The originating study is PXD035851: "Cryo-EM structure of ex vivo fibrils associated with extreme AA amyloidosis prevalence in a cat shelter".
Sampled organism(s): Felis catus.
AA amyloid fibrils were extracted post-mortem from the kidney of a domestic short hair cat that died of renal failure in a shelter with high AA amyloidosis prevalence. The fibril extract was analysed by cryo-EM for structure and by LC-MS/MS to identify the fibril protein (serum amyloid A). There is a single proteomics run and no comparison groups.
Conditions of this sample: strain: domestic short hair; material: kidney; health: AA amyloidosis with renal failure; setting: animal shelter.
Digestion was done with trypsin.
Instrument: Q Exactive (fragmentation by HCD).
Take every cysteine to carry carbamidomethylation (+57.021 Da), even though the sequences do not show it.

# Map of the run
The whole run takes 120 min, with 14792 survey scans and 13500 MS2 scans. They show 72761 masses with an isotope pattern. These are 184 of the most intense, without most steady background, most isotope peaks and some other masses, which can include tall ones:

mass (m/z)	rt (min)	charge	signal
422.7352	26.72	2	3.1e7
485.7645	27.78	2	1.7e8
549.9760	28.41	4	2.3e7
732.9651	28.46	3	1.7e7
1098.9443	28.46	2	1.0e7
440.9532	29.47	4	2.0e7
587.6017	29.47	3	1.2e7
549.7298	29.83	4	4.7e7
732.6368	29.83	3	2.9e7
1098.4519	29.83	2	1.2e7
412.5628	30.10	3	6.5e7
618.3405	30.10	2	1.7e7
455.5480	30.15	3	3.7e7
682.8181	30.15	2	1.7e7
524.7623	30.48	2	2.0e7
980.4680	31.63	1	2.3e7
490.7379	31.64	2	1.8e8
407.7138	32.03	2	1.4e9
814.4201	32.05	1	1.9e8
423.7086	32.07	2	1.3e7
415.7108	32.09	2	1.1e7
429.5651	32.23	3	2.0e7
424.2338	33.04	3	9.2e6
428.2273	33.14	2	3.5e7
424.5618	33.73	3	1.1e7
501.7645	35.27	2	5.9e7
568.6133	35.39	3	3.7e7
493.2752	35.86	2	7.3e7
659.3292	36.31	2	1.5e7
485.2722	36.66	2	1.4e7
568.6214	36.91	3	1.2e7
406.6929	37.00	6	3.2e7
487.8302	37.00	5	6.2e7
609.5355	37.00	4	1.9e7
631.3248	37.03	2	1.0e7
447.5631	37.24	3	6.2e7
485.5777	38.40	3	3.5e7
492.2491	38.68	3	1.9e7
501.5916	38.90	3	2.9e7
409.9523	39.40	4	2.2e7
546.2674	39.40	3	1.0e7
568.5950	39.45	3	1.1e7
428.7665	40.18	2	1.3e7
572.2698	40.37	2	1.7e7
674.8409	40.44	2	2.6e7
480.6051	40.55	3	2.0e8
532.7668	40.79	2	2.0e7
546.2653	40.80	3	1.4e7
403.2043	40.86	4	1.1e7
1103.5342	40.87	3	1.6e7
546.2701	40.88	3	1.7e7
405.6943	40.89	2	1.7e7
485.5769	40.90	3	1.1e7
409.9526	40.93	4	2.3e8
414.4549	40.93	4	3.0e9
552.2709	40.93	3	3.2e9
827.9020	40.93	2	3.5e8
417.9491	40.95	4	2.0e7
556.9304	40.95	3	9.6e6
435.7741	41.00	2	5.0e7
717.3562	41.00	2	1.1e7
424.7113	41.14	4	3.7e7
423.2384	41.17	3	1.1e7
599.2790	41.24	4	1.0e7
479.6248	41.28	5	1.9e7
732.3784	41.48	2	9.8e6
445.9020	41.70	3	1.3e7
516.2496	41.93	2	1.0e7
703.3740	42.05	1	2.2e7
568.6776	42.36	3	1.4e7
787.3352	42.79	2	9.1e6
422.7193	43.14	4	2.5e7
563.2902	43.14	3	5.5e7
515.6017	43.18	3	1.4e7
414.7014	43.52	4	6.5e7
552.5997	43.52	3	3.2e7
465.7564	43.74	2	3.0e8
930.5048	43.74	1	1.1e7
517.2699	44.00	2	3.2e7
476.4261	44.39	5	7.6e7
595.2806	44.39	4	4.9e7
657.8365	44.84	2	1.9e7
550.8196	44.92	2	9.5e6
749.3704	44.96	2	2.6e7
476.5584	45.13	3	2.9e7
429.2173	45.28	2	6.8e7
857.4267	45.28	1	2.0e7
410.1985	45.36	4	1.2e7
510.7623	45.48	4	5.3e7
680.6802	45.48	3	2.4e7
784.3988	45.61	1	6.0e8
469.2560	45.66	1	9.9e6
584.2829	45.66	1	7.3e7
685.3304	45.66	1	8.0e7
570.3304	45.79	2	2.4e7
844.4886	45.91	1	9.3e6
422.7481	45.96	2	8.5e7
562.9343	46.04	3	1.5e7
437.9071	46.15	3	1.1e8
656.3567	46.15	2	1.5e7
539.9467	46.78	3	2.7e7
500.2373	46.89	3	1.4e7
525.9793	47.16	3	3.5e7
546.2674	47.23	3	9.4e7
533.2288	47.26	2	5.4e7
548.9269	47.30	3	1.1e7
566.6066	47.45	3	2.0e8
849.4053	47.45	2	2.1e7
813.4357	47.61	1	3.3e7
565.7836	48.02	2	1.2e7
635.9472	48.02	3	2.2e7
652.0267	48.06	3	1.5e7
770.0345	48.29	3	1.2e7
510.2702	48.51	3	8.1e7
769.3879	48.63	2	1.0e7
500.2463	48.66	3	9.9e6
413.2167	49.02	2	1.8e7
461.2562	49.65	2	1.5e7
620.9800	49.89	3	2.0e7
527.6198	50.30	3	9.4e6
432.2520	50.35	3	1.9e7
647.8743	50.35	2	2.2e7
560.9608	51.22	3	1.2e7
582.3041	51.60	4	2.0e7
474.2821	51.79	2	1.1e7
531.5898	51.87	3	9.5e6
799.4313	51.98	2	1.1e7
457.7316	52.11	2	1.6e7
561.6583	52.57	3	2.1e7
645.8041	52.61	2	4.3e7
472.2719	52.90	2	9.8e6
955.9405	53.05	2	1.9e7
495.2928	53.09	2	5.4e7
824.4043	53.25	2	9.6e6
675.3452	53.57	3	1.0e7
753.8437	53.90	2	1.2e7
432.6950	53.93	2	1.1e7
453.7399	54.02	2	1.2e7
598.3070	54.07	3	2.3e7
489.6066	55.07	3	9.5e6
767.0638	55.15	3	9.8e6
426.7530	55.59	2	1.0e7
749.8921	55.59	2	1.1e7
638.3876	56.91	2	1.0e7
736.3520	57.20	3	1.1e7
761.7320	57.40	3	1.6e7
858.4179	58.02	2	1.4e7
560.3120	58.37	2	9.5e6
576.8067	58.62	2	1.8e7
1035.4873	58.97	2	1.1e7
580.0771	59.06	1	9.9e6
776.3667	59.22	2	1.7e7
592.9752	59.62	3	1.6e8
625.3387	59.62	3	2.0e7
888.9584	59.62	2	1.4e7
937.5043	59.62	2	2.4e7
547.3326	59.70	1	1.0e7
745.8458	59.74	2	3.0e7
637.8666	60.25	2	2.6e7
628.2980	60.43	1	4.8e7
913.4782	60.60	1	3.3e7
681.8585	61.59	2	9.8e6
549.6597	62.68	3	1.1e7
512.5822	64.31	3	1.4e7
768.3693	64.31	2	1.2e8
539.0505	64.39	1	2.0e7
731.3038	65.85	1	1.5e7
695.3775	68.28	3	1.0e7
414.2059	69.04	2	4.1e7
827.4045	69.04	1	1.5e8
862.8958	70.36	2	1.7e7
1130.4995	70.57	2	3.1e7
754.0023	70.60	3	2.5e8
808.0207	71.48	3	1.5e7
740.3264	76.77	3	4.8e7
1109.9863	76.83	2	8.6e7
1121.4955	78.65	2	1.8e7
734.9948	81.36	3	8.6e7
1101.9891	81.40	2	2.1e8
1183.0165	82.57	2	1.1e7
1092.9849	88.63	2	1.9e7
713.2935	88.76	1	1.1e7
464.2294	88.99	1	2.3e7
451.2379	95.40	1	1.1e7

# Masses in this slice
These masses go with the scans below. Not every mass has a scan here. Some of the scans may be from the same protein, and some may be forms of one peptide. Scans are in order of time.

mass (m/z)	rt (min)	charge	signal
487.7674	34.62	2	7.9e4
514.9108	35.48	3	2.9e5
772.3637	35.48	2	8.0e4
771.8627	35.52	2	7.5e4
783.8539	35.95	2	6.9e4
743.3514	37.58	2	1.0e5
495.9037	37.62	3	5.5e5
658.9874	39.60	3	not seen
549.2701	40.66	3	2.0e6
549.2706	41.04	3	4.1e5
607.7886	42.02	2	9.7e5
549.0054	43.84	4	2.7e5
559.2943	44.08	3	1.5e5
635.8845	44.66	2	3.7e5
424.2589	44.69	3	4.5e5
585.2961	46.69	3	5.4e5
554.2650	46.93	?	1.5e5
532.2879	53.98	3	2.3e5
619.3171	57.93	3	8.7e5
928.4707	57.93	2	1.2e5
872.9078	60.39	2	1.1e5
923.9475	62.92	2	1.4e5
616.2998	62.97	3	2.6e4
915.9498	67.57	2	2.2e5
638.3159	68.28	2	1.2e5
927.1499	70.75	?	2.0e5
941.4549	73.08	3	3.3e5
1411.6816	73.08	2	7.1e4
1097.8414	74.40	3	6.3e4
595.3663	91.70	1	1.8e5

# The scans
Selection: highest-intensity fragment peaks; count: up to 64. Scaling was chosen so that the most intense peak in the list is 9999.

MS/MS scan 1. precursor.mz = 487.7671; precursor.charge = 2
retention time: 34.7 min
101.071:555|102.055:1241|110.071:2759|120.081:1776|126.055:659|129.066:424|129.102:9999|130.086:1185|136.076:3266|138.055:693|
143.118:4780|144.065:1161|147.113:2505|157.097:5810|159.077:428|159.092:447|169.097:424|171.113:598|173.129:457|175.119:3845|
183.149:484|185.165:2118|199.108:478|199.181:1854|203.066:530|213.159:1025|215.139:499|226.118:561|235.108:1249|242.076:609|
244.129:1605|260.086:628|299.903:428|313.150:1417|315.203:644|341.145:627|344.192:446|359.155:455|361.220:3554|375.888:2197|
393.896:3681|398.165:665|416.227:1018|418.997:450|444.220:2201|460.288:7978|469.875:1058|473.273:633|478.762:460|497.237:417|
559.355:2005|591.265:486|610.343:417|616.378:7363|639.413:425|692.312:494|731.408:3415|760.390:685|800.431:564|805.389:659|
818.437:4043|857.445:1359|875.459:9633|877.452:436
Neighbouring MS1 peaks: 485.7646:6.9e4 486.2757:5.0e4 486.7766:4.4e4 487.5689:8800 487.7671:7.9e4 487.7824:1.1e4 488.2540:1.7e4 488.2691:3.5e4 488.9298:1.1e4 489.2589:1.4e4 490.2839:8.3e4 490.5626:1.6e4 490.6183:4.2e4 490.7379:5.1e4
Labelled peaks: 175.119 y1 +R, 361.220 y3 +SV, 460.288 y4 +V, 559.355 y5 +V, 616.378 y6 +G, 731.408 y7 +D, 818.437 y8 +S, 875.459 y9 +G, 157.097 b2 +VG, 244.129 b3 +S, 359.155 b4 +D, 344.192 y3-NH3, 800.431 y8-H2O, 857.445 y9-H2O, 226.118 b3-H2O, 341.145 b4-H2O, 398.165 b5-H2O, 497.237 b6-H2O, 129.102 a2, 478.762 precursor-H2O²⁺, 203.066 SD internal, 242.076 GSD-H2O internal, 260.086 GSD internal
Sequence: VGSDGVVSVR
Probability correct: 0.99
Alternative assignments: nothing close

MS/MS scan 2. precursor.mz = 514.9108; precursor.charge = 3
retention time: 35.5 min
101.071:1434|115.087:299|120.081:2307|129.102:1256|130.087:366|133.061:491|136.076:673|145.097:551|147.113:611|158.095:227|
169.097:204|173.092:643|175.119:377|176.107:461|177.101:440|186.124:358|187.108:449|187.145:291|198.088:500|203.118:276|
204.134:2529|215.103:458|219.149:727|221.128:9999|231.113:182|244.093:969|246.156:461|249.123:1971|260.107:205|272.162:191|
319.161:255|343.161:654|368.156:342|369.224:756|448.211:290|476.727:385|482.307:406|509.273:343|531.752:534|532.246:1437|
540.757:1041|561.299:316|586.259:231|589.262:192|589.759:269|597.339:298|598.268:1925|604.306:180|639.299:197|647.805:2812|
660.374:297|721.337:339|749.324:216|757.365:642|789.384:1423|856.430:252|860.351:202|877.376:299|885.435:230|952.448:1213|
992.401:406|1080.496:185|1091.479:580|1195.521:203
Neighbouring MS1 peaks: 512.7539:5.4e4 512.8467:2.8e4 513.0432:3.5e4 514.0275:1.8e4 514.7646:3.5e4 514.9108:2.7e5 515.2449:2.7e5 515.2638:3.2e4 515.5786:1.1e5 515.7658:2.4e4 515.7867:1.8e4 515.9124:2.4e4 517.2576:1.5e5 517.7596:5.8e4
Labelled peaks: 147.113 y1 +K, 204.134 y2 +G, 319.161 y3 +D, 604.306 y5 +RE, 789.384 y7 +GQ, 952.448 y8 +Y, 476.727 y8²⁺, 540.757 y9²⁺ +Q, 598.268 y10²⁺ +D, 647.805 y11²⁺ +V, 721.337 y12²⁺ +F, 249.123 b2 +TF, 129.102 y1-H2O, 130.087 y1-NH3, 186.124 y2-H2O, 187.108 y2-NH3, 531.752 y9-H2O²⁺, 532.246 y9-NH3²⁺, 589.262 y10-H2O²⁺, 589.759 y10-NH3²⁺, 231.113 b2-H2O, 221.128 a2, 215.103 VD internal, 244.093 DQ internal, 343.161 VDQ internal, 101.071 imm. Q, 120.081 imm. F, 136.076 imm. Y
Sequence: TFVDQYGQREDGK
Probability correct: 0.99
Alternative assignments: nothing close
Probable second peptide in the scan: TAVCDIPPR [z=2] - 173.092 b2, 175.119 y1, 272.162 b3, 369.224 y3, 482.307 y4, 597.339 y5, 757.365 y6, 856.430 y7

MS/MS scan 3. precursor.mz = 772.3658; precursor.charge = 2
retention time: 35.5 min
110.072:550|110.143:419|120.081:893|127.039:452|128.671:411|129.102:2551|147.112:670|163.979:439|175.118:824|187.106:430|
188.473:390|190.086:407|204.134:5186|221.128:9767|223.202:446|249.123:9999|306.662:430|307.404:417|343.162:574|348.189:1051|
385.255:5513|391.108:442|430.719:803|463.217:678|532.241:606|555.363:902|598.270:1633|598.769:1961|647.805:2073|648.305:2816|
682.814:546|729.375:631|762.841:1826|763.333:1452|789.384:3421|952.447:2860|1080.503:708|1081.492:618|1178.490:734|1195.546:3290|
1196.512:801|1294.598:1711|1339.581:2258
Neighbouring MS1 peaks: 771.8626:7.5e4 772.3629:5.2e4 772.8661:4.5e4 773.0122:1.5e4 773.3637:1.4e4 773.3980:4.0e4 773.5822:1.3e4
Labelled peaks: 147.112 y1 +K, 204.134 y2 +G, 789.384 y7, 952.447 y8 +Y, 1080.503 y9 +Q, 598.270 y10²⁺ +D, 1294.598 y11 +V, 647.805 y11²⁺, 249.123 b2 +TF, 348.189 b3 +V, 463.217 b4 +D, 1339.581 b11, 129.102 y1-H2O, 187.106 y2-NH3, 532.241 y9-NH3²⁺, 221.128 a2, 343.162 VDQ internal, 120.081 imm. F, 598.769 y10²⁺ iso1, 648.305 y11²⁺ iso1
Sequence: TFVDQYGQREDGK at M+1
Probability correct: 0.99
Alternative assignments: nothing close

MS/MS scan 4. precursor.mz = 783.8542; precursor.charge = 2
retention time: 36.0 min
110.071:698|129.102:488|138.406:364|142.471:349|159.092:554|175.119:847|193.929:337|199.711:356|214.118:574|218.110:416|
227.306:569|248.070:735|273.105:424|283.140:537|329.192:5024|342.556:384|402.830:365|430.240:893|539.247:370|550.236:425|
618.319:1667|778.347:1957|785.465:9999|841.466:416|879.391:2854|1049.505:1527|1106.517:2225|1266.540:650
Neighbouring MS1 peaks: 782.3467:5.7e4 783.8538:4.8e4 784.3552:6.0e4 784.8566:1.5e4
Labelled peaks: 175.119 y1 +R, 329.192 y3 +PG, 430.240 y4 +T, 618.319 y6 +ST, 778.347 y7 +C, 879.391 y8 +T, 1049.505 y10 +GL, 1106.517 y11 +G, 1266.540 y12 +C, 214.118 b3 +GGV, 283.140 b4-H2O, 248.070 SC internal
Sequence: GGVSCGGLTCSTTPGR
Probability correct: 0.99
Alternative assignments: nothing close

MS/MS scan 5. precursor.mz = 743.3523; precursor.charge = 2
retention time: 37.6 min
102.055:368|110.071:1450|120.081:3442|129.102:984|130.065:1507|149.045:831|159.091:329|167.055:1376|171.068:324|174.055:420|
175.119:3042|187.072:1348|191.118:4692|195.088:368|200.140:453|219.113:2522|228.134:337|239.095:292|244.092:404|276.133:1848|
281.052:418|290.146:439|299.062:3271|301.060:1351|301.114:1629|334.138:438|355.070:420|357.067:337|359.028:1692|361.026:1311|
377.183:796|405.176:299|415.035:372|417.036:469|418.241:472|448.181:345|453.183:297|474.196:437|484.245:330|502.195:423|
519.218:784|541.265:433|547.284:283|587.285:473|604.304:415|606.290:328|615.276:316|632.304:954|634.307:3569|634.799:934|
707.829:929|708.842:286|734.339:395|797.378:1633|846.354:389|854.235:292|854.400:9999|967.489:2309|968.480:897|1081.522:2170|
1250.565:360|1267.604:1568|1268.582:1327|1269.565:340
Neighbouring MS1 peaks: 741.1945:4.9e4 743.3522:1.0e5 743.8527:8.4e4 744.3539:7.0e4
Labelled peaks: 175.119 y1 +R, 290.146 y2 +D, 418.241 y3 +K, 547.284 y4 +E, 634.307 y5 +S, 797.378 y6 +Y, 854.400 y7 +G, 967.489 y8 +I, 484.245 y8²⁺, 1081.522 y9 +N, 541.265 y9²⁺, 1267.604 y11 +GE, 707.829 y12²⁺ +F, 219.113 b2 +AF, 276.133 b3 +G, 405.176 b4 +E, 519.218 b5 +N, 632.304 b6 +I, 1250.565 y11-NH3, 502.195 b5-NH3, 615.276 b6-NH3, 191.118 a2, 377.183 a4, 604.304 a6, 734.339 precursor-H2O²⁺, 187.072 GE internal, 200.140 NI-CO internal, 228.134 NI internal, 244.092 EN internal, 301.114 GEN internal, 334.138 FGE internal, 448.181 FGEN internal, 102.055 imm. E, 120.081 imm. F
Sequence: AFGENIGYSEKDR
Probability correct: 0.99
Alternative assignments: nothing close

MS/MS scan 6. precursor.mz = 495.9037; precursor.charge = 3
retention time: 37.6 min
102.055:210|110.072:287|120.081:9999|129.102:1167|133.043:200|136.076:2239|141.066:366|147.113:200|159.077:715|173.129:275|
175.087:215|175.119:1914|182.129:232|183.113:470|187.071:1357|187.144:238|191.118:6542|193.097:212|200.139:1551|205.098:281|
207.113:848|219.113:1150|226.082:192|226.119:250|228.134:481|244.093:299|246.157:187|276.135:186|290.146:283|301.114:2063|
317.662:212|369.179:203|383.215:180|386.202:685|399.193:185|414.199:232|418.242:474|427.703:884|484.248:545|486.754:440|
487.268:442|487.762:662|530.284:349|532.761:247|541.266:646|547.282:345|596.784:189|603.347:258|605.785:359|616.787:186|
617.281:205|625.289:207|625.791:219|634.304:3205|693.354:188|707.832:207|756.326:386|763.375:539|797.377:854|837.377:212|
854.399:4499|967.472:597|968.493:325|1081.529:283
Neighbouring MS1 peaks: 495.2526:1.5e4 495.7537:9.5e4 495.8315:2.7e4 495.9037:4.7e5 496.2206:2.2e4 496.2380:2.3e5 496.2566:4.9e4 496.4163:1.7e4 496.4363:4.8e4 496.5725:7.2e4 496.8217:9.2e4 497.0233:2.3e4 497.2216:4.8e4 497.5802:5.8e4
Same neutral mass as scan 5, in a different charge state and at about the same time. Recurring here: that scan's y3, y4, y6, y7, y8²⁺, y9, y9²⁺ and y12²⁺.
Labelled peaks: 175.119 y1 +R, 290.146 y2 +D, 418.242 y3 +K, 547.282 y4 +E, 317.662 y5²⁺ +S, 797.377 y6 +Y, 399.193 y6²⁺, 854.399 y7 +G, 427.703 y7²⁺, 484.248 y8²⁺ +I, 1081.529 y9 +N, 541.266 y9²⁺, 605.785 y10²⁺ +E, 707.832 y12²⁺ +FG, 219.113 b2 +AF, 276.135 b3 +G, 837.377 y7-NH3, 596.784 y10-H2O²⁺, 625.289 y11-H2O²⁺, 625.791 y11-NH3²⁺, 191.118 a2, 159.077 GE-CO internal, 187.071 GE internal, 200.139 NI-CO internal, 205.098 FG internal, 226.082 EN-H2O internal, 228.134 NI internal, 244.093 EN internal, 301.114 GEN internal, 414.199 GENI internal, 102.055 imm. E, 120.081 imm. F, 136.076 imm. Y
Sequence: AFGENIGYSEKDR
Probability correct: 0.99
Alternative assignments: nothing close

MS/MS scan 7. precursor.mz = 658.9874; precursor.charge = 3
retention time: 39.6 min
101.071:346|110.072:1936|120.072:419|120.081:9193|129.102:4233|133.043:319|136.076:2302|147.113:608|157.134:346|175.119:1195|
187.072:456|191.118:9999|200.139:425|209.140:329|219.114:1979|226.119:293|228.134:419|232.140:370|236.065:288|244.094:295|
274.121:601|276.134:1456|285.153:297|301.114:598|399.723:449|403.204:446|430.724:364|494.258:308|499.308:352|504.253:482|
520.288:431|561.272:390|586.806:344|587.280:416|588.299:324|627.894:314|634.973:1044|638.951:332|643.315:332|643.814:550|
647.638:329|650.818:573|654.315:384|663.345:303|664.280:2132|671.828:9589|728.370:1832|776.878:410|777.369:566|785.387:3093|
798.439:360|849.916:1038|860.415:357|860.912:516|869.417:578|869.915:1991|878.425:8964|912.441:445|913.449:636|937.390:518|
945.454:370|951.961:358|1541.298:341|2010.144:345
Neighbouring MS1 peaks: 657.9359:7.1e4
Labelled peaks: 175.119 y1 +R, 232.140 y2 +G, 643.315 y10²⁺, 671.828 y11²⁺ +G, 728.370 y12²⁺ +I, 785.387 y13²⁺ +N, 849.916 y14²⁺ +E, 878.425 y15²⁺ +G, 951.961 y16²⁺ +F, 634.973 y16³⁺, 219.114 b2 +AF, 276.134 b3 +G, 776.878 y13-NH3²⁺, 869.417 y15-H2O²⁺, 869.915 y15-NH3²⁺, 191.118 a2, 187.072 GE internal, 200.139 NI-CO internal, 228.134 NI internal, 244.094 EN internal, 285.153 NIG internal, 301.114 GEN internal, 101.071 imm. Q, 120.081 imm. F, 136.076 imm. Y, 643.814 y10²⁺ iso1
Sequence: AFGENIGYSEKDRFQGR at M+1
Probability correct: 0.99
Alternative assignments: nothing close

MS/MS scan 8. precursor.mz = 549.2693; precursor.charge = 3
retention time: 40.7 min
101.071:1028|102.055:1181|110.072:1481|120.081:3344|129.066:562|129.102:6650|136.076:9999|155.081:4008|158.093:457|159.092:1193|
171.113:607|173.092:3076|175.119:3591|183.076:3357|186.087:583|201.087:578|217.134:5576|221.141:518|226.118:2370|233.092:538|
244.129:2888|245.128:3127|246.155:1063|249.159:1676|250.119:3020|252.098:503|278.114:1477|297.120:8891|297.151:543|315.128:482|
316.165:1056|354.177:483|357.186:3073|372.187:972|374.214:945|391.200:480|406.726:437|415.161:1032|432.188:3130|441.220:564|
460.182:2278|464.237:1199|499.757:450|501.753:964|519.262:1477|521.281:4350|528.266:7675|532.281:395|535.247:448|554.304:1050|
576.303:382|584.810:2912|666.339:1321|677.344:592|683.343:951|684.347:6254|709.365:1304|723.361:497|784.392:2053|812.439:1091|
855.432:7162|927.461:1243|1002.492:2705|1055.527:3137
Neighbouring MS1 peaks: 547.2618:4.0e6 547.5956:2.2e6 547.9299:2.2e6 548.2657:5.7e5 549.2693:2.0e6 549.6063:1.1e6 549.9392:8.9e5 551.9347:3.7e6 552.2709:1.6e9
Labelled peaks: 175.119 y1 +R, 246.155 y2 +A, 374.214 y3 +Q, 521.281 y4 +F, 684.347 y5 +Y, 812.439 y6 +K, 406.726 y6²⁺, 927.461 y7 +D, 464.237 y7²⁺, 499.757 y8²⁺ +A, 1055.527 y9 +G, 528.266 y9²⁺, 584.810 y10²⁺ +I, 666.339 y11²⁺ +Y, 723.361 y12²⁺ +N, 201.087 b2 +EA, 315.128 b3 +N, 158.093 y1-NH3, 357.186 y3-NH3, 519.262 y9-H2O²⁺, 183.076 b2-H2O, 297.120 b3-H2O, 460.182 b4-H2O, 102.055 a1, 173.092 a2, 129.066 GA internal, 171.113 IG internal, 186.087 AN internal, 244.129 DK internal, 250.119 NY-CO internal, 278.114 NY internal, 372.187 GADK internal, 391.200 NYI internal, 101.071 imm. Q, 120.081 imm. F, 136.076 imm. Y
Sequence: EANYIGADKYFQAR
Probability correct: 0.75
Alternative assignments: something unlisted (confidence 0.25)

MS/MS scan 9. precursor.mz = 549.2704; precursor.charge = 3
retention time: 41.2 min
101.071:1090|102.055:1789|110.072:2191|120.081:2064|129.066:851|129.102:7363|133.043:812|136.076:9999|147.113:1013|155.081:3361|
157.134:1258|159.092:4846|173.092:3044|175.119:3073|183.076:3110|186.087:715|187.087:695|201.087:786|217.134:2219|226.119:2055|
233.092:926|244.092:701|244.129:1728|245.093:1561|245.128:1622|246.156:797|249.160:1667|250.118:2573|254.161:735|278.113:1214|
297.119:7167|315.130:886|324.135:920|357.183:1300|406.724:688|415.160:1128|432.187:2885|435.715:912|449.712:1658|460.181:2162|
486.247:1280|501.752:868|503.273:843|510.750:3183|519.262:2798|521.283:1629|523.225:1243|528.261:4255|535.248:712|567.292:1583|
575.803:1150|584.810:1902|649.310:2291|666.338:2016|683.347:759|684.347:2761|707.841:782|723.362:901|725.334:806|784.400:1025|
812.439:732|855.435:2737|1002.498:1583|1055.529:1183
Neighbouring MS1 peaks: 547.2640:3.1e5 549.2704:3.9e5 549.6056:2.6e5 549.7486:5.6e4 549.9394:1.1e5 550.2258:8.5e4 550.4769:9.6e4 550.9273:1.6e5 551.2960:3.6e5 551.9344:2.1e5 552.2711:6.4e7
Labelled peaks: 175.119 y1 +R, 246.156 y2 +A, 521.283 y4 +FQ, 684.347 y5 +Y, 812.439 y6 +K, 406.724 y6²⁺, 1055.529 y9 +GAD, 584.810 y10²⁺ +I, 666.338 y11²⁺ +Y, 723.362 y12²⁺ +N, 201.087 b2 +EA, 315.130 b3 +N, 503.273 y4-H2O, 519.262 y9-H2O²⁺, 575.803 y10-H2O²⁺, 183.076 b2-H2O, 297.119 b3-H2O, 460.181 b4-H2O, 102.055 a1, 173.092 a2, 129.066 GA internal, 186.087 AN internal, 244.092 GAD internal, 244.129 DK internal, 250.118 NY-CO internal, 278.113 NY internal, 567.292 KYFQ internal, 101.071 imm. Q, 120.081 imm. F, 136.076 imm. Y
Sequence: EANYIGADKYFQAR
Probability correct: 0.75
Alternative assignments: something unlisted (confidence 0.25)

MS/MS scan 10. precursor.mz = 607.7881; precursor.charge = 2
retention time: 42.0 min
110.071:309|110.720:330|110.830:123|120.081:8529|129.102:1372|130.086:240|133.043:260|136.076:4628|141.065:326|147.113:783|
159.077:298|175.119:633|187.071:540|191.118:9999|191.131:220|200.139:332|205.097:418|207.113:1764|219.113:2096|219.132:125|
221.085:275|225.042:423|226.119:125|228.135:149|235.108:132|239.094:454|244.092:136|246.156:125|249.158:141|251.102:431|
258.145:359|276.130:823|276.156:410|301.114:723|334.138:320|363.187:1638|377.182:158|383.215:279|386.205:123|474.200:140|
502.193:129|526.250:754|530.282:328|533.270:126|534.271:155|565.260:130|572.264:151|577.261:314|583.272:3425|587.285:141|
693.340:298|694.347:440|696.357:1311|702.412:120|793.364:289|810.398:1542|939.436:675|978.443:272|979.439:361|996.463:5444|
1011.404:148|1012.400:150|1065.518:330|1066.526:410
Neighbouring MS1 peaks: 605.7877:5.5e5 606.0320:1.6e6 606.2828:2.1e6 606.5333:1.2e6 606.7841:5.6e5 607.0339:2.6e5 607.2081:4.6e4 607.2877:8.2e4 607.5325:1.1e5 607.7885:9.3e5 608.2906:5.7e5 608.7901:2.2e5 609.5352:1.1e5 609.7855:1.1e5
Relative to scan 6, the neutral mass is about 271.13 Da lighter. Recurring here: that scan's b2. Shifted by that mass: that scan's y3 to 147.113 (y1 here), y4 to 276.156 (y2 here), y6 to 526.250 (y4 here), y7 to 583.272 (y5 here), y9 to 810.398 (y7 here).
Labelled peaks: 147.113 y1 +K, 276.156 y2 +E, 363.187 y3 +S, 526.250 y4 +Y, 583.272 y5 +G, 696.357 y6 +I, 810.398 y7 +N, 996.463 y9 +GE, 572.264 y10²⁺ +F, 219.113 b2 +AF, 129.102 y1-H2O, 130.086 y1-NH3, 258.145 y2-H2O, 565.260 y5-H2O, 979.439 y9-NH3, 502.193 b5-NH3, 191.118 a2, 159.077 GE-CO internal, 187.071 GE internal, 200.139 NI-CO internal, 205.097 FG internal, 228.135 NI internal, 244.092 EN internal, 251.102 YS internal, 301.114 GEN internal, 334.138 FGE internal, 120.081 imm. F, 136.076 imm. Y
Sequence: AFGENIGYSEK
Probability correct: 0.99
Alternative assignments: nothing close

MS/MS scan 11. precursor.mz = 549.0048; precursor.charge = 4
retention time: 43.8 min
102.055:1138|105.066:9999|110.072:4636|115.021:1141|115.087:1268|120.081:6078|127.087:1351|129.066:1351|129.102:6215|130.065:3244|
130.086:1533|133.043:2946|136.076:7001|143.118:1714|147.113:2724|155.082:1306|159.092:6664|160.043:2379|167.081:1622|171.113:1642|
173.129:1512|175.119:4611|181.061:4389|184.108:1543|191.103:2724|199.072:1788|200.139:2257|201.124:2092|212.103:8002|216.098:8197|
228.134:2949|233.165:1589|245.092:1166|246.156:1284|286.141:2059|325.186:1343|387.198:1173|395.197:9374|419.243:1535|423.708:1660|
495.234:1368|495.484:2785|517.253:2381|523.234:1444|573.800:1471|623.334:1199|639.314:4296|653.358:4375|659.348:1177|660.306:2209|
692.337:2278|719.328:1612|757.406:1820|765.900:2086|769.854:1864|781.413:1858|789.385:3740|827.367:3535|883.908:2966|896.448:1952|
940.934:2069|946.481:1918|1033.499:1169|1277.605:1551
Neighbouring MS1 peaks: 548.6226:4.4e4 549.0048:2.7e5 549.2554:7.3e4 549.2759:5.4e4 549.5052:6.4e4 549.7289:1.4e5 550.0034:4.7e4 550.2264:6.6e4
Labelled peaks: 175.119 y1 +R, 419.243 y3 +LM, 653.358 y5 +PH, 781.413 y6 +Q, 896.448 y7 +D, 1033.499 y8 +H, 517.253 y8²⁺, 639.314 y10²⁺ +PF, 719.328 y11²⁺ +C, 769.854 y12²⁺ +T, 827.367 y13²⁺ +D, 883.908 y14²⁺ +L, 940.934 y15²⁺ +N, 495.234 y16⁴⁺ +P, 216.098 b2 +SQ, 199.072 b2-NH3, 325.186 PNL internal, 110.072 imm. H, 120.081 imm. F, 133.043 imm. C(cam), 495.484 y16⁴⁺ iso1
Sequence: SQPNLDTCPFHDQPHLMR
Probability correct: 0.99
Alternative assignments: nothing close

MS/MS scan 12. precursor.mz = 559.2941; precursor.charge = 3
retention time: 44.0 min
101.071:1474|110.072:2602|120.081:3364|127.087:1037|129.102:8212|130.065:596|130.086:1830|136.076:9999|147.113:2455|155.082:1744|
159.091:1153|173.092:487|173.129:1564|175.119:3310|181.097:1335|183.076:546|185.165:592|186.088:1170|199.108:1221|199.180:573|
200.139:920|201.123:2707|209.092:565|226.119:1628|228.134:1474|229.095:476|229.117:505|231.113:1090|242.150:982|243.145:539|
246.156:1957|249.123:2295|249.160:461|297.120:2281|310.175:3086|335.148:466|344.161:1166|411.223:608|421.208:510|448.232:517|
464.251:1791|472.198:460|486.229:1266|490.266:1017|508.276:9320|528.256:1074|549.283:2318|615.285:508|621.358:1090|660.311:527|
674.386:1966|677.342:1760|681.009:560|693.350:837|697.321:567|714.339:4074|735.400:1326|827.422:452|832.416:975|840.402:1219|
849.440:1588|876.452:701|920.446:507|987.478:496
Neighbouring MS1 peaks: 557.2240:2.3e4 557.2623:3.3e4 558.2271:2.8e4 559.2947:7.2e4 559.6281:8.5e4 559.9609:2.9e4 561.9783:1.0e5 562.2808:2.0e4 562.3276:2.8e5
Labelled peaks: 147.113 y1 +K, 310.175 y2 +Y, 411.223 y3 +T, 508.276 y4 +P, 621.358 y5 +I, 735.400 y6 +N, 849.440 y7 +N, 243.145 b2 +NK, 486.229 b4 +QD, 714.339 b6 +LD, 827.422 b7 +I, 528.256 b9²⁺ +NN, 129.102 y1-H2O, 130.086 y1-NH3, 490.266 y4-H2O, 832.416 y7-NH3, 226.119 b2-NH3, 181.097 PT-H2O internal, 199.108 PT internal, 200.139 IN-CO internal, 201.123 DL-CO internal, 228.134 IN internal, 229.095 NN internal, 229.117 DL internal, 472.198 QDLD internal, 101.071 imm. Q, 136.076 imm. Y
Sequence: NKQDLDINNIPTYK
Probability correct: 0.99
Alternative assignments: nothing close

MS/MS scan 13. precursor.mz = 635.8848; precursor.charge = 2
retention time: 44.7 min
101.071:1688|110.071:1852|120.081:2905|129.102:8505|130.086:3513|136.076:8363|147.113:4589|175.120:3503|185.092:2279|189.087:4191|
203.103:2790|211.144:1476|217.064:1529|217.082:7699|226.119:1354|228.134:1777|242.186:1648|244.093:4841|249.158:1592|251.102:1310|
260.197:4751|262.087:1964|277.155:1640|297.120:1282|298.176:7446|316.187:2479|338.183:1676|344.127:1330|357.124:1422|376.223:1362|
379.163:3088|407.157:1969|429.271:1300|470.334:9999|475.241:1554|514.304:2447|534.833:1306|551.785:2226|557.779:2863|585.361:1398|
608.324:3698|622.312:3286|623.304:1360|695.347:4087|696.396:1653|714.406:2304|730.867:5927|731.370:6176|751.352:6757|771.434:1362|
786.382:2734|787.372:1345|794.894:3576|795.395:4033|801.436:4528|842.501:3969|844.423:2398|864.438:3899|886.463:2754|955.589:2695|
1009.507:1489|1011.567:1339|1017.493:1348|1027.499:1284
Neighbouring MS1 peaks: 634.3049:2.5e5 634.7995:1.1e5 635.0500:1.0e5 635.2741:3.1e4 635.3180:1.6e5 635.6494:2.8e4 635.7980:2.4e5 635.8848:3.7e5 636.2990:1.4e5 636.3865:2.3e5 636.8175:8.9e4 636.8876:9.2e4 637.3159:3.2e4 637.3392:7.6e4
Labelled peaks: 147.113 y1 +K, 260.197 y2 +L, 470.334 y4 +PL, 585.361 y5 +D, 714.406 y6 +E, 842.501 y7 +K, 955.589 y8 +I, 534.833 y9²⁺ +L, 203.103 b2 +TT, 316.187 b3 +L, 429.271 b4 +I, 801.436 b7 +KED, 1011.567 b9 +PL, 129.102 y1-H2O, 130.086 y1-NH3, 242.186 y2-H2O, 696.396 y6-H2O, 185.092 b2-H2O, 298.176 b3-H2O
Sequence: TTLIKEDPLLK
Probability correct: 0.99
Alternative assignments: nothing close
Probable second peptide in the scan: AGDYIEFHYR [z=2] - 175.120 y1, 244.093 b3, 338.183 y2, 407.157 b4, 475.241 y3, 622.312 y4, 751.352 y5, 864.438 y6, 1027.499 y7

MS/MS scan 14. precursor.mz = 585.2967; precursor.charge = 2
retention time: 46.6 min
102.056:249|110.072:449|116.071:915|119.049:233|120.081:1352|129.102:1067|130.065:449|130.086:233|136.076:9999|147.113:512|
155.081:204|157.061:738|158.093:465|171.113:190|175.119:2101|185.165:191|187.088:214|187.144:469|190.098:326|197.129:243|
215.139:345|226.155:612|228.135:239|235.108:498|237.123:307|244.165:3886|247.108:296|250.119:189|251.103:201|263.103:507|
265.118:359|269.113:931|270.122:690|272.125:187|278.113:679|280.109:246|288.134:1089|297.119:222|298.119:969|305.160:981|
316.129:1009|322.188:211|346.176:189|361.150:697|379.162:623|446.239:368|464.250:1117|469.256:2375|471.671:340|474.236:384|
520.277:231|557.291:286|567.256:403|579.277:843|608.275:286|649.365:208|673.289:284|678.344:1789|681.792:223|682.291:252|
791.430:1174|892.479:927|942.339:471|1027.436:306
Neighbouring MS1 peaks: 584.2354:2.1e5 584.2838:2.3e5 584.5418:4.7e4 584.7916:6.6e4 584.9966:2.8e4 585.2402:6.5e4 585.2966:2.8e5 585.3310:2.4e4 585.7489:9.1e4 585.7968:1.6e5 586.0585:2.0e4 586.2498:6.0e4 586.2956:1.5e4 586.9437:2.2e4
Labelled peaks: 175.119 y1 +R, 678.344 y6, 791.430 y7 +L, 235.108 b2 +SF, 379.162 b4 +SG, 579.277 b6 +LS, 158.093 y1-NH3, 361.150 b4-H2O, 474.236 b5-H2O, 102.056 imm. E, 120.081 imm. F
Sequence: SFSGLSISSER
Probability correct: 0.55
Alternative assignments: something unlisted (confidence 0.45)

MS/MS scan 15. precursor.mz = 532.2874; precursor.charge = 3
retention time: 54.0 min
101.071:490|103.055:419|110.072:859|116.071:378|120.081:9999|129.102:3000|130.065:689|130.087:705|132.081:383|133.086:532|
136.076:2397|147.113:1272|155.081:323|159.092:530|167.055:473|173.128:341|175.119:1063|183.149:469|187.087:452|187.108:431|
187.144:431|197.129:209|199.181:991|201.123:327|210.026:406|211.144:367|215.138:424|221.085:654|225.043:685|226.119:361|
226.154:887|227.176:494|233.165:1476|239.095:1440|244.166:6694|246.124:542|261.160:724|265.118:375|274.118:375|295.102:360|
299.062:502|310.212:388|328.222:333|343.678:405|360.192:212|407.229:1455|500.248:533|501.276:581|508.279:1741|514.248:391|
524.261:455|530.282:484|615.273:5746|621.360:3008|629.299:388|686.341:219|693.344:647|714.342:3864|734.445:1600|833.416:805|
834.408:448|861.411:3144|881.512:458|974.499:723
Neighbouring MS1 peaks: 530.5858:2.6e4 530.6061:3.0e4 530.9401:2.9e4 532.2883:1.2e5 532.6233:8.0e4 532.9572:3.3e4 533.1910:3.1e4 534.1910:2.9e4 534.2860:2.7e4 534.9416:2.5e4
Labelled peaks: 147.113 y1 +K, 244.166 y2 +P, 407.229 y3 +Y, 508.279 y4 +T, 621.360 y5 +I, 734.445 y6 +I, 881.512 y7 +F, 500.248 b4, 615.273 b5 +D, 714.342 b6 +V, 861.411 b7 +F, 974.499 b8 +I, 129.102 y1-H2O, 130.087 y1-NH3, 226.154 y2-H2O, 833.416 a7, 187.144 IT-CO internal, 197.129 IT-H2O internal, 199.181 II-CO internal, 215.138 IT internal, 227.176 II internal, 233.165 FI-CO internal, 261.160 FI internal, 265.118 TY internal, 310.212 IIT-H2O internal, 328.222 IIT internal, 120.081 imm. F, 136.076 imm. Y
Sequence: IRDDDVFIITYPK
Probability correct: 0.99
Alternative assignments: nothing close

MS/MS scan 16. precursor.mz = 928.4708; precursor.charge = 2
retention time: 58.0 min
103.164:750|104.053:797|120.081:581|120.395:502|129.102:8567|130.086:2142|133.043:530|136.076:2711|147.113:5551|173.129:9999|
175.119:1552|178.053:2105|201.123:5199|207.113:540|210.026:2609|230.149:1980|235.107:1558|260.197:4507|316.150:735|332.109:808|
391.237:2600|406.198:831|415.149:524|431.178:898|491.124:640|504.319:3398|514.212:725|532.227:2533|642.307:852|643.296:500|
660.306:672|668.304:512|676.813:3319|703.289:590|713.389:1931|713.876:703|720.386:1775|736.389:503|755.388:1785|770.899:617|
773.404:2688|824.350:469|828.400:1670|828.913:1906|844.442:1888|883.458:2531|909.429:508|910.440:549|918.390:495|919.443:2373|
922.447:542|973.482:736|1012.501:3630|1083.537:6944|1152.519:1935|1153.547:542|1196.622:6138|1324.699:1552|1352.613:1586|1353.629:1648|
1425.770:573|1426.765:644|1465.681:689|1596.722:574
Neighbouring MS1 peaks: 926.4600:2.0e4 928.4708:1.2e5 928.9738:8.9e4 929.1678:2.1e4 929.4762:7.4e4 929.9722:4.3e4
Labelled peaks: 147.113 y1 +K, 260.197 y2 +L, 391.237 y3 +M, 504.319 y4 +L, 720.386 y6 +TD, 883.458 y7 +Y, 1012.501 y8 +E, 1083.537 y9 +A, 1196.622 y10 +L, 1324.699 y11 +K, 1425.770 y12 +T, 713.389 y12²⁺, 770.899 y13²⁺ +D, 828.400 y14²⁺ +D, 201.123 b2 +TV, 316.150 b3 +D, 431.178 b4 +D, 532.227 b5 +T, 773.404 b7 +KL, 844.442 b8 +A, 973.482 b9 +E, 1352.613 b12 +YTD, 676.813 b12²⁺, 1465.681 b13 +L, 1596.722 b14 +M, 129.102 y1-H2O, 130.086 y1-NH3, 514.212 b5-H2O, 642.307 b6-H2O, 643.296 b6-NH3, 755.388 b7-H2O, 668.304 b12-NH3²⁺, 173.129 a2, 230.149 TK internal, 332.109 DDT internal, 104.053 imm. M, 136.076 imm. Y, 1426.765 y12 iso1
Sequence: TVDDTKLAEYTDLMLK
Probability correct: 0.99
Alternative assignments: nothing close

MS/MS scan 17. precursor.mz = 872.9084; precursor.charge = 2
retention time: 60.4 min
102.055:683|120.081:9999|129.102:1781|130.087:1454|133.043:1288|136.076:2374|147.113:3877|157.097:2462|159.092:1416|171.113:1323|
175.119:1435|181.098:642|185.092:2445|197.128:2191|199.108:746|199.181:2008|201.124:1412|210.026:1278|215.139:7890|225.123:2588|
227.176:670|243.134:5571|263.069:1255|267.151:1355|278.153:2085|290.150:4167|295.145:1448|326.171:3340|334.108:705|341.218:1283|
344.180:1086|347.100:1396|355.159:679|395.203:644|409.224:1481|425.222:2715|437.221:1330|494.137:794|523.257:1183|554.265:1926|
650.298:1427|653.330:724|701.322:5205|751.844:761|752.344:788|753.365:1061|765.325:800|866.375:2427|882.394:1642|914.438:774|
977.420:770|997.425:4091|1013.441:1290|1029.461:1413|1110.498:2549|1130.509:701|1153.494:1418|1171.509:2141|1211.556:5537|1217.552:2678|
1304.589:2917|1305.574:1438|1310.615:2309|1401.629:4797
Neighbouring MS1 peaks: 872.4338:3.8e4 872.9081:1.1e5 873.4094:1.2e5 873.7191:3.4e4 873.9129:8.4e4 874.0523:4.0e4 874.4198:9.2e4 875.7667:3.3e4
Labelled peaks: 147.113 y1 +K, 278.153 y2 +M, 425.222 y3 +F, 554.265 y4 +E, 653.330 y5 +V, 914.438 y7 +NF, 1029.461 y8 +D, 1130.509 y9 +T, 1217.552 y10 +S, 1304.589 y11 +S, 1401.629 y12 +P, 701.322 y12²⁺, 751.844 y13²⁺ +T, 243.134 b2 +EL, 344.180 b3 +T, 129.102 y1-H2O, 130.087 y1-NH3, 225.123 b2-H2O, 326.171 b3-H2O, 102.055 a1, 215.139 a2, 157.097 PS-CO internal, 171.113 TP-CO internal, 181.098 TP-H2O internal, 185.092 PS internal, 199.108 TP internal, 523.257 FVEF internal, 120.081 imm. F, 752.344 y13²⁺ iso1
Sequence: ELTPSSTDNFVEFMK
Probability correct: 0.99
Alternative assignments: nothing close

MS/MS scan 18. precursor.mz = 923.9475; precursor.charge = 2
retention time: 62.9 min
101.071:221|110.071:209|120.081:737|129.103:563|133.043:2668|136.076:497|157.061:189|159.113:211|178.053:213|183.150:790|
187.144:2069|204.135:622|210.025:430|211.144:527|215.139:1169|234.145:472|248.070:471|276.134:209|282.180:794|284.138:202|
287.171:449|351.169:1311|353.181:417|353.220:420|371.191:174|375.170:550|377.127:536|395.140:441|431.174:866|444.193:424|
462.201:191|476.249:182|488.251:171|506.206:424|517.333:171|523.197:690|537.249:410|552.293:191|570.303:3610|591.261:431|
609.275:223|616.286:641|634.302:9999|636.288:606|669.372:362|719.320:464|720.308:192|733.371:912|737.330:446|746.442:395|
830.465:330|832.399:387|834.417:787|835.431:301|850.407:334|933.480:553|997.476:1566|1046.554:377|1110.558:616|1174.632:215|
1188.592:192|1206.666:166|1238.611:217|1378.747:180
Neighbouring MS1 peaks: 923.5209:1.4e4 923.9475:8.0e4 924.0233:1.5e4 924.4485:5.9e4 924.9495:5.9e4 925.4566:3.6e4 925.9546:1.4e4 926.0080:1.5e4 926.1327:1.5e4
Labelled peaks: 204.135 y2 +GK, 351.169 y3 +M(ox), 537.249 y4 +W, 634.302 y5 +P, 733.371 y6 +V, 834.417 y7 +T, 997.476 y8 +Y, 1110.558 y9 +I, 1238.611 y10 +Q, 215.139 b2 +TL, 375.170 b3 +C, 462.201 b4 +S, 609.275 b5 +F, 737.330 b6 +Q, 850.407 b7 +I, 129.103 y1-H2O, 287.171 y3-CH4SO, 570.303 y5-CH4SO, 669.372 y6-CH4SO, 933.480 y8-CH4SO, 1174.632 y10-CH4SO, 444.193 b4-H2O, 591.261 b5-H2O, 719.320 b6-H2O, 720.308 b6-NH3, 832.399 b7-H2O, 187.144 a2, 248.070 CS internal, 276.134 FQ internal, 284.138 PW internal, 377.127 CSF-H2O internal, 395.140 CSF internal, 431.174 PWM(ox) internal, 476.249 SFQI internal, 523.197 CSFQ internal, 101.071 imm. Q, 120.081 imm. F, 133.043 imm. C(cam), 136.076 imm. Y
Sequence: TLCSFQIYTVPWM(ox)GK
Probability correct: 0.99
Alternative assignments: nothing close

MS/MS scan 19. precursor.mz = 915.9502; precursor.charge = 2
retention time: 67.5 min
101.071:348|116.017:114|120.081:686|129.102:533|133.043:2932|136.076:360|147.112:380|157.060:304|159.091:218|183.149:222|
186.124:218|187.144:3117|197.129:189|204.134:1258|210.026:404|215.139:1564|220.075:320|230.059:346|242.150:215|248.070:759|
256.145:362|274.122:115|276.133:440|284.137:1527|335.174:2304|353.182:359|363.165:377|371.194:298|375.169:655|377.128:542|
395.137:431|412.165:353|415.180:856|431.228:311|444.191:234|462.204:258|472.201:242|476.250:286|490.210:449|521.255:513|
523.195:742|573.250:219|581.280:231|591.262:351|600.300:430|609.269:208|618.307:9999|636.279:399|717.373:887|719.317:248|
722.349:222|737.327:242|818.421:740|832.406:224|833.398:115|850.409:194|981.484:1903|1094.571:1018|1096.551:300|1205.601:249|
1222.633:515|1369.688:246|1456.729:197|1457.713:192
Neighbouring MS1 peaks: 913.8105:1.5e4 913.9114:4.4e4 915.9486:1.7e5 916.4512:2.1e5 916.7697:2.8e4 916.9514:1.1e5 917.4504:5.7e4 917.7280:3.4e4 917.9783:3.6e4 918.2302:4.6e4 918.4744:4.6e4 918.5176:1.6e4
Against scan 18, the neutral mass is about 15.99 Da lighter. Shared peaks include that scan's b2, b3, b4, b5, b6, b7 and y2. Moved by the same mass: scan 18's y3 to 335.174, y4 to 521.255, y5 to 618.307, y6 to 717.373, y7 to 818.421.
Labelled peaks: 147.112 y1 +K, 204.134 y2 +G, 335.174 y3 +M, 521.255 y4 +W, 618.307 y5 +P, 717.373 y6 +V, 818.421 y7 +T, 981.484 y8 +Y, 1094.571 y9 +I, 1222.633 y10 +Q, 1369.688 y11 +F, 1456.729 y12 +S, 215.139 b2 +TL, 375.169 b3 +C, 462.204 b4 +S, 609.269 b5 +F, 737.327 b6 +Q, 850.409 b7 +I, 129.102 y1-H2O, 186.124 y2-H2O, 1205.601 y10-NH3, 197.129 b2-H2O, 444.191 b4-H2O, 591.262 b5-H2O, 719.317 b6-H2O, 832.406 b7-H2O, 187.144 a2, 220.075 CS-CO internal, 230.059 CS-H2O internal, 242.150 QI internal, 248.070 CS internal, 256.145 PW-CO internal, 274.122 LC internal, 276.133 FQ internal, 284.137 PW internal, 363.165 SFQ internal, 377.128 CSF-H2O internal, 395.137 CSF internal, 415.180 PWM internal, 472.201 PWMG internal, 476.250 SFQI internal, 523.195 CSFQ internal, 101.071 imm. Q, 120.081 imm. F, 133.043 imm. C(cam), 136.076 imm. Y, 159.091 imm. W
Sequence: TLCSFQIYTVPWMGK
Probability correct: 0.99
Alternative assignments: nothing close

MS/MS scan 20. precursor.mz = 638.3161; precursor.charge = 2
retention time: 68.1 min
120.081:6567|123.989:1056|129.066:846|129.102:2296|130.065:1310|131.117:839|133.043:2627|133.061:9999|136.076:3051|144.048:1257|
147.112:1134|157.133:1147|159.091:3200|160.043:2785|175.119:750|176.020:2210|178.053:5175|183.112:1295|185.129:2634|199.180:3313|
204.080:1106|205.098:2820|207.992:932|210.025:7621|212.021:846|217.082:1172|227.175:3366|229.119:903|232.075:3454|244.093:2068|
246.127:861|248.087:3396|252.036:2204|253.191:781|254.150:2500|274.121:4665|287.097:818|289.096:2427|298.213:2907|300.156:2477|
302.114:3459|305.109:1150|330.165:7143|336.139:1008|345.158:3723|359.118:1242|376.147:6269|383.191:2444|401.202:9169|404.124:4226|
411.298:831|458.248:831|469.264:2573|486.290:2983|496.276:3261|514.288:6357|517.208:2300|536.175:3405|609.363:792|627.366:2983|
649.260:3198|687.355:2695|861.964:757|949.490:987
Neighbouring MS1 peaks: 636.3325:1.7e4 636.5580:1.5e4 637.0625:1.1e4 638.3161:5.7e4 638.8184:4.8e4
Labelled peaks: 133.061 y1 +N, 248.087 y2 +D, 305.109 y3 +G, 376.147 y4 +A, 536.175 y5 +C, 649.260 y6 +L, 217.082 b2 +TD, 330.165 b3 +L, 401.202 b4 +A, 514.288 b5 +L, 627.366 b6 +I, 287.097 y3-H2O, 359.118 y4-NH3, 383.191 b4-H2O, 496.276 b5-H2O, 609.363 b6-H2O, 486.290 a5, 244.093 AGD internal, 289.096 CAG internal, 298.213 LAL internal, 300.156 DLA internal, 345.158 LCA internal, 404.124 CAGD internal, 411.298 LALI internal, 133.043 imm. C(cam)
Sequence: TDLALILCAGDN
Probability correct: 0.99
Alternative assignments: nothing close

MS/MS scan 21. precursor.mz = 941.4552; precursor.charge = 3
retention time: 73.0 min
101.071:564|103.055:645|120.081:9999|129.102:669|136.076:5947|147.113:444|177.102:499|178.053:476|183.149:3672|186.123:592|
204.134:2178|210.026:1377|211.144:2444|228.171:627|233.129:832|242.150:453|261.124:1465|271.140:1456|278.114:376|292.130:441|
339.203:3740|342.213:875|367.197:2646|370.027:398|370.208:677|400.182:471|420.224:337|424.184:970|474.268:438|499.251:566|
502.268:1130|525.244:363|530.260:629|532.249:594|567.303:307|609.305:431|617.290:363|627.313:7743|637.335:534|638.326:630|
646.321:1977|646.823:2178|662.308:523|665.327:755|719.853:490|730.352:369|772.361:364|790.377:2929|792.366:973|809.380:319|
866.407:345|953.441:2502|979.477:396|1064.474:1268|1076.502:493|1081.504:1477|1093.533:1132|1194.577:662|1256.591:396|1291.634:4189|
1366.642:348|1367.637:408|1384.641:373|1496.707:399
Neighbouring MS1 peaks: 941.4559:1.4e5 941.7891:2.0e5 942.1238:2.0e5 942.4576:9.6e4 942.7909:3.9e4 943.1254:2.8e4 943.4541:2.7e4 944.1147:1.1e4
Labelled peaks: 147.113 y1 +K, 204.134 y2 +G, 367.197 y3 +Y, 530.260 y4 +Y, 627.313 y5 +P, 790.377 y6 +Y, 953.441 y7 +Y, 1081.504 y8 +Q, 1194.577 y9 +L, 1291.634 y10 +P, 646.321 y10²⁺, 719.853 y11²⁺ +F, 271.140 b3 +VGN, 370.208 b4 +V, 499.251 b5 +E, 662.308 b6 +Y, 809.380 b7 +F, 866.407 b8 +G, 1093.533 b11 +LGG, 1256.591 b12 +Y, 1384.641 b14 +AG, 186.123 y2-H2O, 1064.474 y8-NH3, 1076.502 b11-NH3, 1366.642 b14-H2O, 1367.637 b14-NH3, 129.102 a2, 342.213 a4, 183.149 PL-CO internal, 211.144 PL internal, 233.129 YP-CO internal, 242.150 LQ internal, 261.124 YP internal, 278.114 GGY internal, 292.130 QY internal, 339.203 PLQ internal, 400.182 GNVE internal, 424.184 YYP internal, 502.268 PLQY internal, 665.327 PLQYY internal, 101.071 imm. Q, 120.081 imm. F, 136.076 imm. Y, 646.823 y10²⁺ iso1
Sequence: VGNVEYFGLGGYAGFPLQYYPYYGK
Probability correct: 0.99
Alternative assignments: nothing close

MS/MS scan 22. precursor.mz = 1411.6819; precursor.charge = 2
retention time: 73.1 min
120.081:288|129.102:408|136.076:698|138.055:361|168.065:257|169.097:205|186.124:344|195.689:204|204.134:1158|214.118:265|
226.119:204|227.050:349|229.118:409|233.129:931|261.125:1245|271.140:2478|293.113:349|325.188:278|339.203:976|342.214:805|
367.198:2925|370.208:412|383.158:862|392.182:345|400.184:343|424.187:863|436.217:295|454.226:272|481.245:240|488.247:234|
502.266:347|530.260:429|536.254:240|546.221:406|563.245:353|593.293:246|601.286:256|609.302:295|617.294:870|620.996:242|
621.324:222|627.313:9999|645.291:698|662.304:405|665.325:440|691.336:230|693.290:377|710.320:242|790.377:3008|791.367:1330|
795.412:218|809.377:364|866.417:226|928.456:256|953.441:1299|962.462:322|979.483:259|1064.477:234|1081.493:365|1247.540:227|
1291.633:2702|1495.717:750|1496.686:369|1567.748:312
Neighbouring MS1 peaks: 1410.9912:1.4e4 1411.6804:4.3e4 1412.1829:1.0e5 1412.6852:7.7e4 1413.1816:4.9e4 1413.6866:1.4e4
Same neutral mass as scan 21, in a different charge state and at about the same time. Recurring here: scan 21's y2, y3, y4, y5, y6, y7, y8 and y10.
Labelled peaks: 204.134 y2 +GK, 367.198 y3 +Y, 530.260 y4 +Y, 627.313 y5 +P, 790.377 y6 +Y, 953.441 y7 +Y, 1081.493 y8 +Q, 1291.633 y10 +PL, 1495.717 y12 +GF, 271.140 b3 +VGN, 370.208 b4 +V, 809.377 b7 +EYF, 979.483 b9 +GL, 186.124 y2-H2O, 1064.477 y8-NH3, 481.245 b5-H2O, 645.291 b6-NH3, 791.367 b7-H2O, 962.462 b9-NH3, 129.102 a2, 342.214 a4, 214.118 NV internal, 229.118 VE internal, 233.129 YP-CO internal, 261.125 YP internal, 293.113 EY internal, 339.203 PLQ internal, 392.182 VEY internal, 400.184 GNVE internal, 424.187 YYP internal, 502.266 PLQY internal, 665.325 PLQYY internal, 120.081 imm. F, 136.076 imm. Y
Sequence: VGNVEYFGLGGYAGFPLQYYPYYGK
Probability correct: 0.99
Alternative assignments: nothing close

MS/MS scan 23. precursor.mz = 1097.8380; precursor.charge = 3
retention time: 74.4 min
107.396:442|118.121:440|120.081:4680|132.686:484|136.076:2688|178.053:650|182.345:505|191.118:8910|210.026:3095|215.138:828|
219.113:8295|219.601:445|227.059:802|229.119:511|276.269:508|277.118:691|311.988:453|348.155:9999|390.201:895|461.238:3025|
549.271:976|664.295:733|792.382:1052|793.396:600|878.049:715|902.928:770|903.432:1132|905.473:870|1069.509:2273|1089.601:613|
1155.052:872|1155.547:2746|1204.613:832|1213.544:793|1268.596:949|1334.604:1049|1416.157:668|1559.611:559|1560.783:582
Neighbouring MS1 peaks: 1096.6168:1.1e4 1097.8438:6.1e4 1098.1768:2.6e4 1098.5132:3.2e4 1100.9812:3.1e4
Labelled peaks: 549.271 y4, 664.295 y5 +D, 792.382 y6 +K, 905.473 y7 +L, 1089.601 y9 +AL, 1204.613 y10 +D, 1560.783 y13 +NEL, 902.928 y15²⁺ +DE, 1069.509 y18²⁺ +GYI, 1155.547 y20²⁺ +GN(deam), 1334.604 y23²⁺ +DQD, 1416.157 y24²⁺ +Y, 219.113 b2 +AF, 348.155 b3 +E, 461.238 b4 +L, 1268.596 y22-NH3²⁺, 191.118 a2, 229.119 ID internal, 277.118 FE internal, 390.201 FEL internal, 120.081 imm. F, 136.076 imm. Y, 903.432 y15²⁺ iso1
Sequence: AFELYDQDGN(deam)GYIDENELDALLKDLCEK
Probability correct: 0.90
Alternative assignments: nothing close

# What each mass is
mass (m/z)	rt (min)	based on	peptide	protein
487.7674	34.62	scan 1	VGSDGVVSVR	CDH1
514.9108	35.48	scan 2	TFVDQYGQREDGK	CALB1
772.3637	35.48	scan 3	TFVDQYGQREDGK at M+1	CALB1
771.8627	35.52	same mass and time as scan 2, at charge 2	TFVDQYGQREDGK	CALB1
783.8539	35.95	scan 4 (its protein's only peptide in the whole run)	GGVSCGGLTCSTTPGR	KRT85 (rests on one peptide)
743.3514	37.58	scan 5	AFGENIGYSEKDR	ATP1B1
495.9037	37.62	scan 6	AFGENIGYSEKDR	ATP1B1
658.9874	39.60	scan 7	AFGENIGYSEKDRFQGR at M+1	ATP1B1
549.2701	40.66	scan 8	EANYIGADKYFQAR (uncertain)	-
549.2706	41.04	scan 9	EANYIGADKYFQAR (uncertain)	-
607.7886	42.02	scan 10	AFGENIGYSEK	ATP1B1
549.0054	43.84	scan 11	SQPNLDTCPFHDQPHLMR	CST3
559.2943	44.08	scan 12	NKQDLDINNIPTYK	CALB1
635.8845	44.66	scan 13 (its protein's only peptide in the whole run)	TTLIKEDPLLK	HGF (rests on one peptide)
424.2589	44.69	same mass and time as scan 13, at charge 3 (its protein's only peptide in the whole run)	TTLIKEDPLLK	HGF (rests on one peptide)
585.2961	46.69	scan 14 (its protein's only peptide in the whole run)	SFSGLSISSER (uncertain)	DLGAP5, if the peptide is right (rests on one peptide)
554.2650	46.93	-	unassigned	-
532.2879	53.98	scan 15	IRDDDVFIITYPK	Sulfotransferase (A0ABI7XJ22)
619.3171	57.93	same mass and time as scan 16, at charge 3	TVDDTKLAEYTDLMLK	CALB1
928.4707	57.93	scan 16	TVDDTKLAEYTDLMLK	CALB1
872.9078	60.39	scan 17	ELTPSSTDNFVEFMK	Sulfotransferase (A0ABI7XJ22)
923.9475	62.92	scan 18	TLCSFQIYTVPWM(ox)GK	CST3
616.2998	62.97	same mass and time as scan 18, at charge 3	TLCSFQIYTVPWM(ox)GK	CST3
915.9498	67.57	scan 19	TLCSFQIYTVPWMGK	CST3
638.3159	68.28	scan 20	TDLALILCAGDN	CALB1
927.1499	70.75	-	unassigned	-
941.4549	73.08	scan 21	VGNVEYFGLGGYAGFPLQYYPYYGK	ATP1B1
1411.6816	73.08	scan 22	VGNVEYFGLGGYAGFPLQYYPYYGK	ATP1B1
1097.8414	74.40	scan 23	AFELYDQDGN(deam)GYIDENELDALLKDLCEK	CALB1
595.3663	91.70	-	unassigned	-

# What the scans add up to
- Scans 2, 3, 12, 16, 20 and 23: 5 peptides of Calbindin (CALB1, A0ABI7YN78). These scans cover residues 60-72, 137-152, 194-235 and 250-261 of its 261 residues.
- Scans 5, 6, 7, 10, 21 and 22: 4 peptides of Sodium/potassium-transporting ATPase subunit beta (ATP1B1, A0ABI7W9M3). These scans cover residues 224-248 and 278-294 of its 303 residues.
- Scans 11, 18 and 19: 2 peptides of Cystatin C (CST3, D5MTH1). These scans cover residues 103-120 and 122-136 of its 147 residues.
- Scans 15 and 17: 2 peptides of Sulfotransferase (LOC101091113, A0ABI7XJ22). These scans cover residues 51-63 and 155-169 of its 308 residues.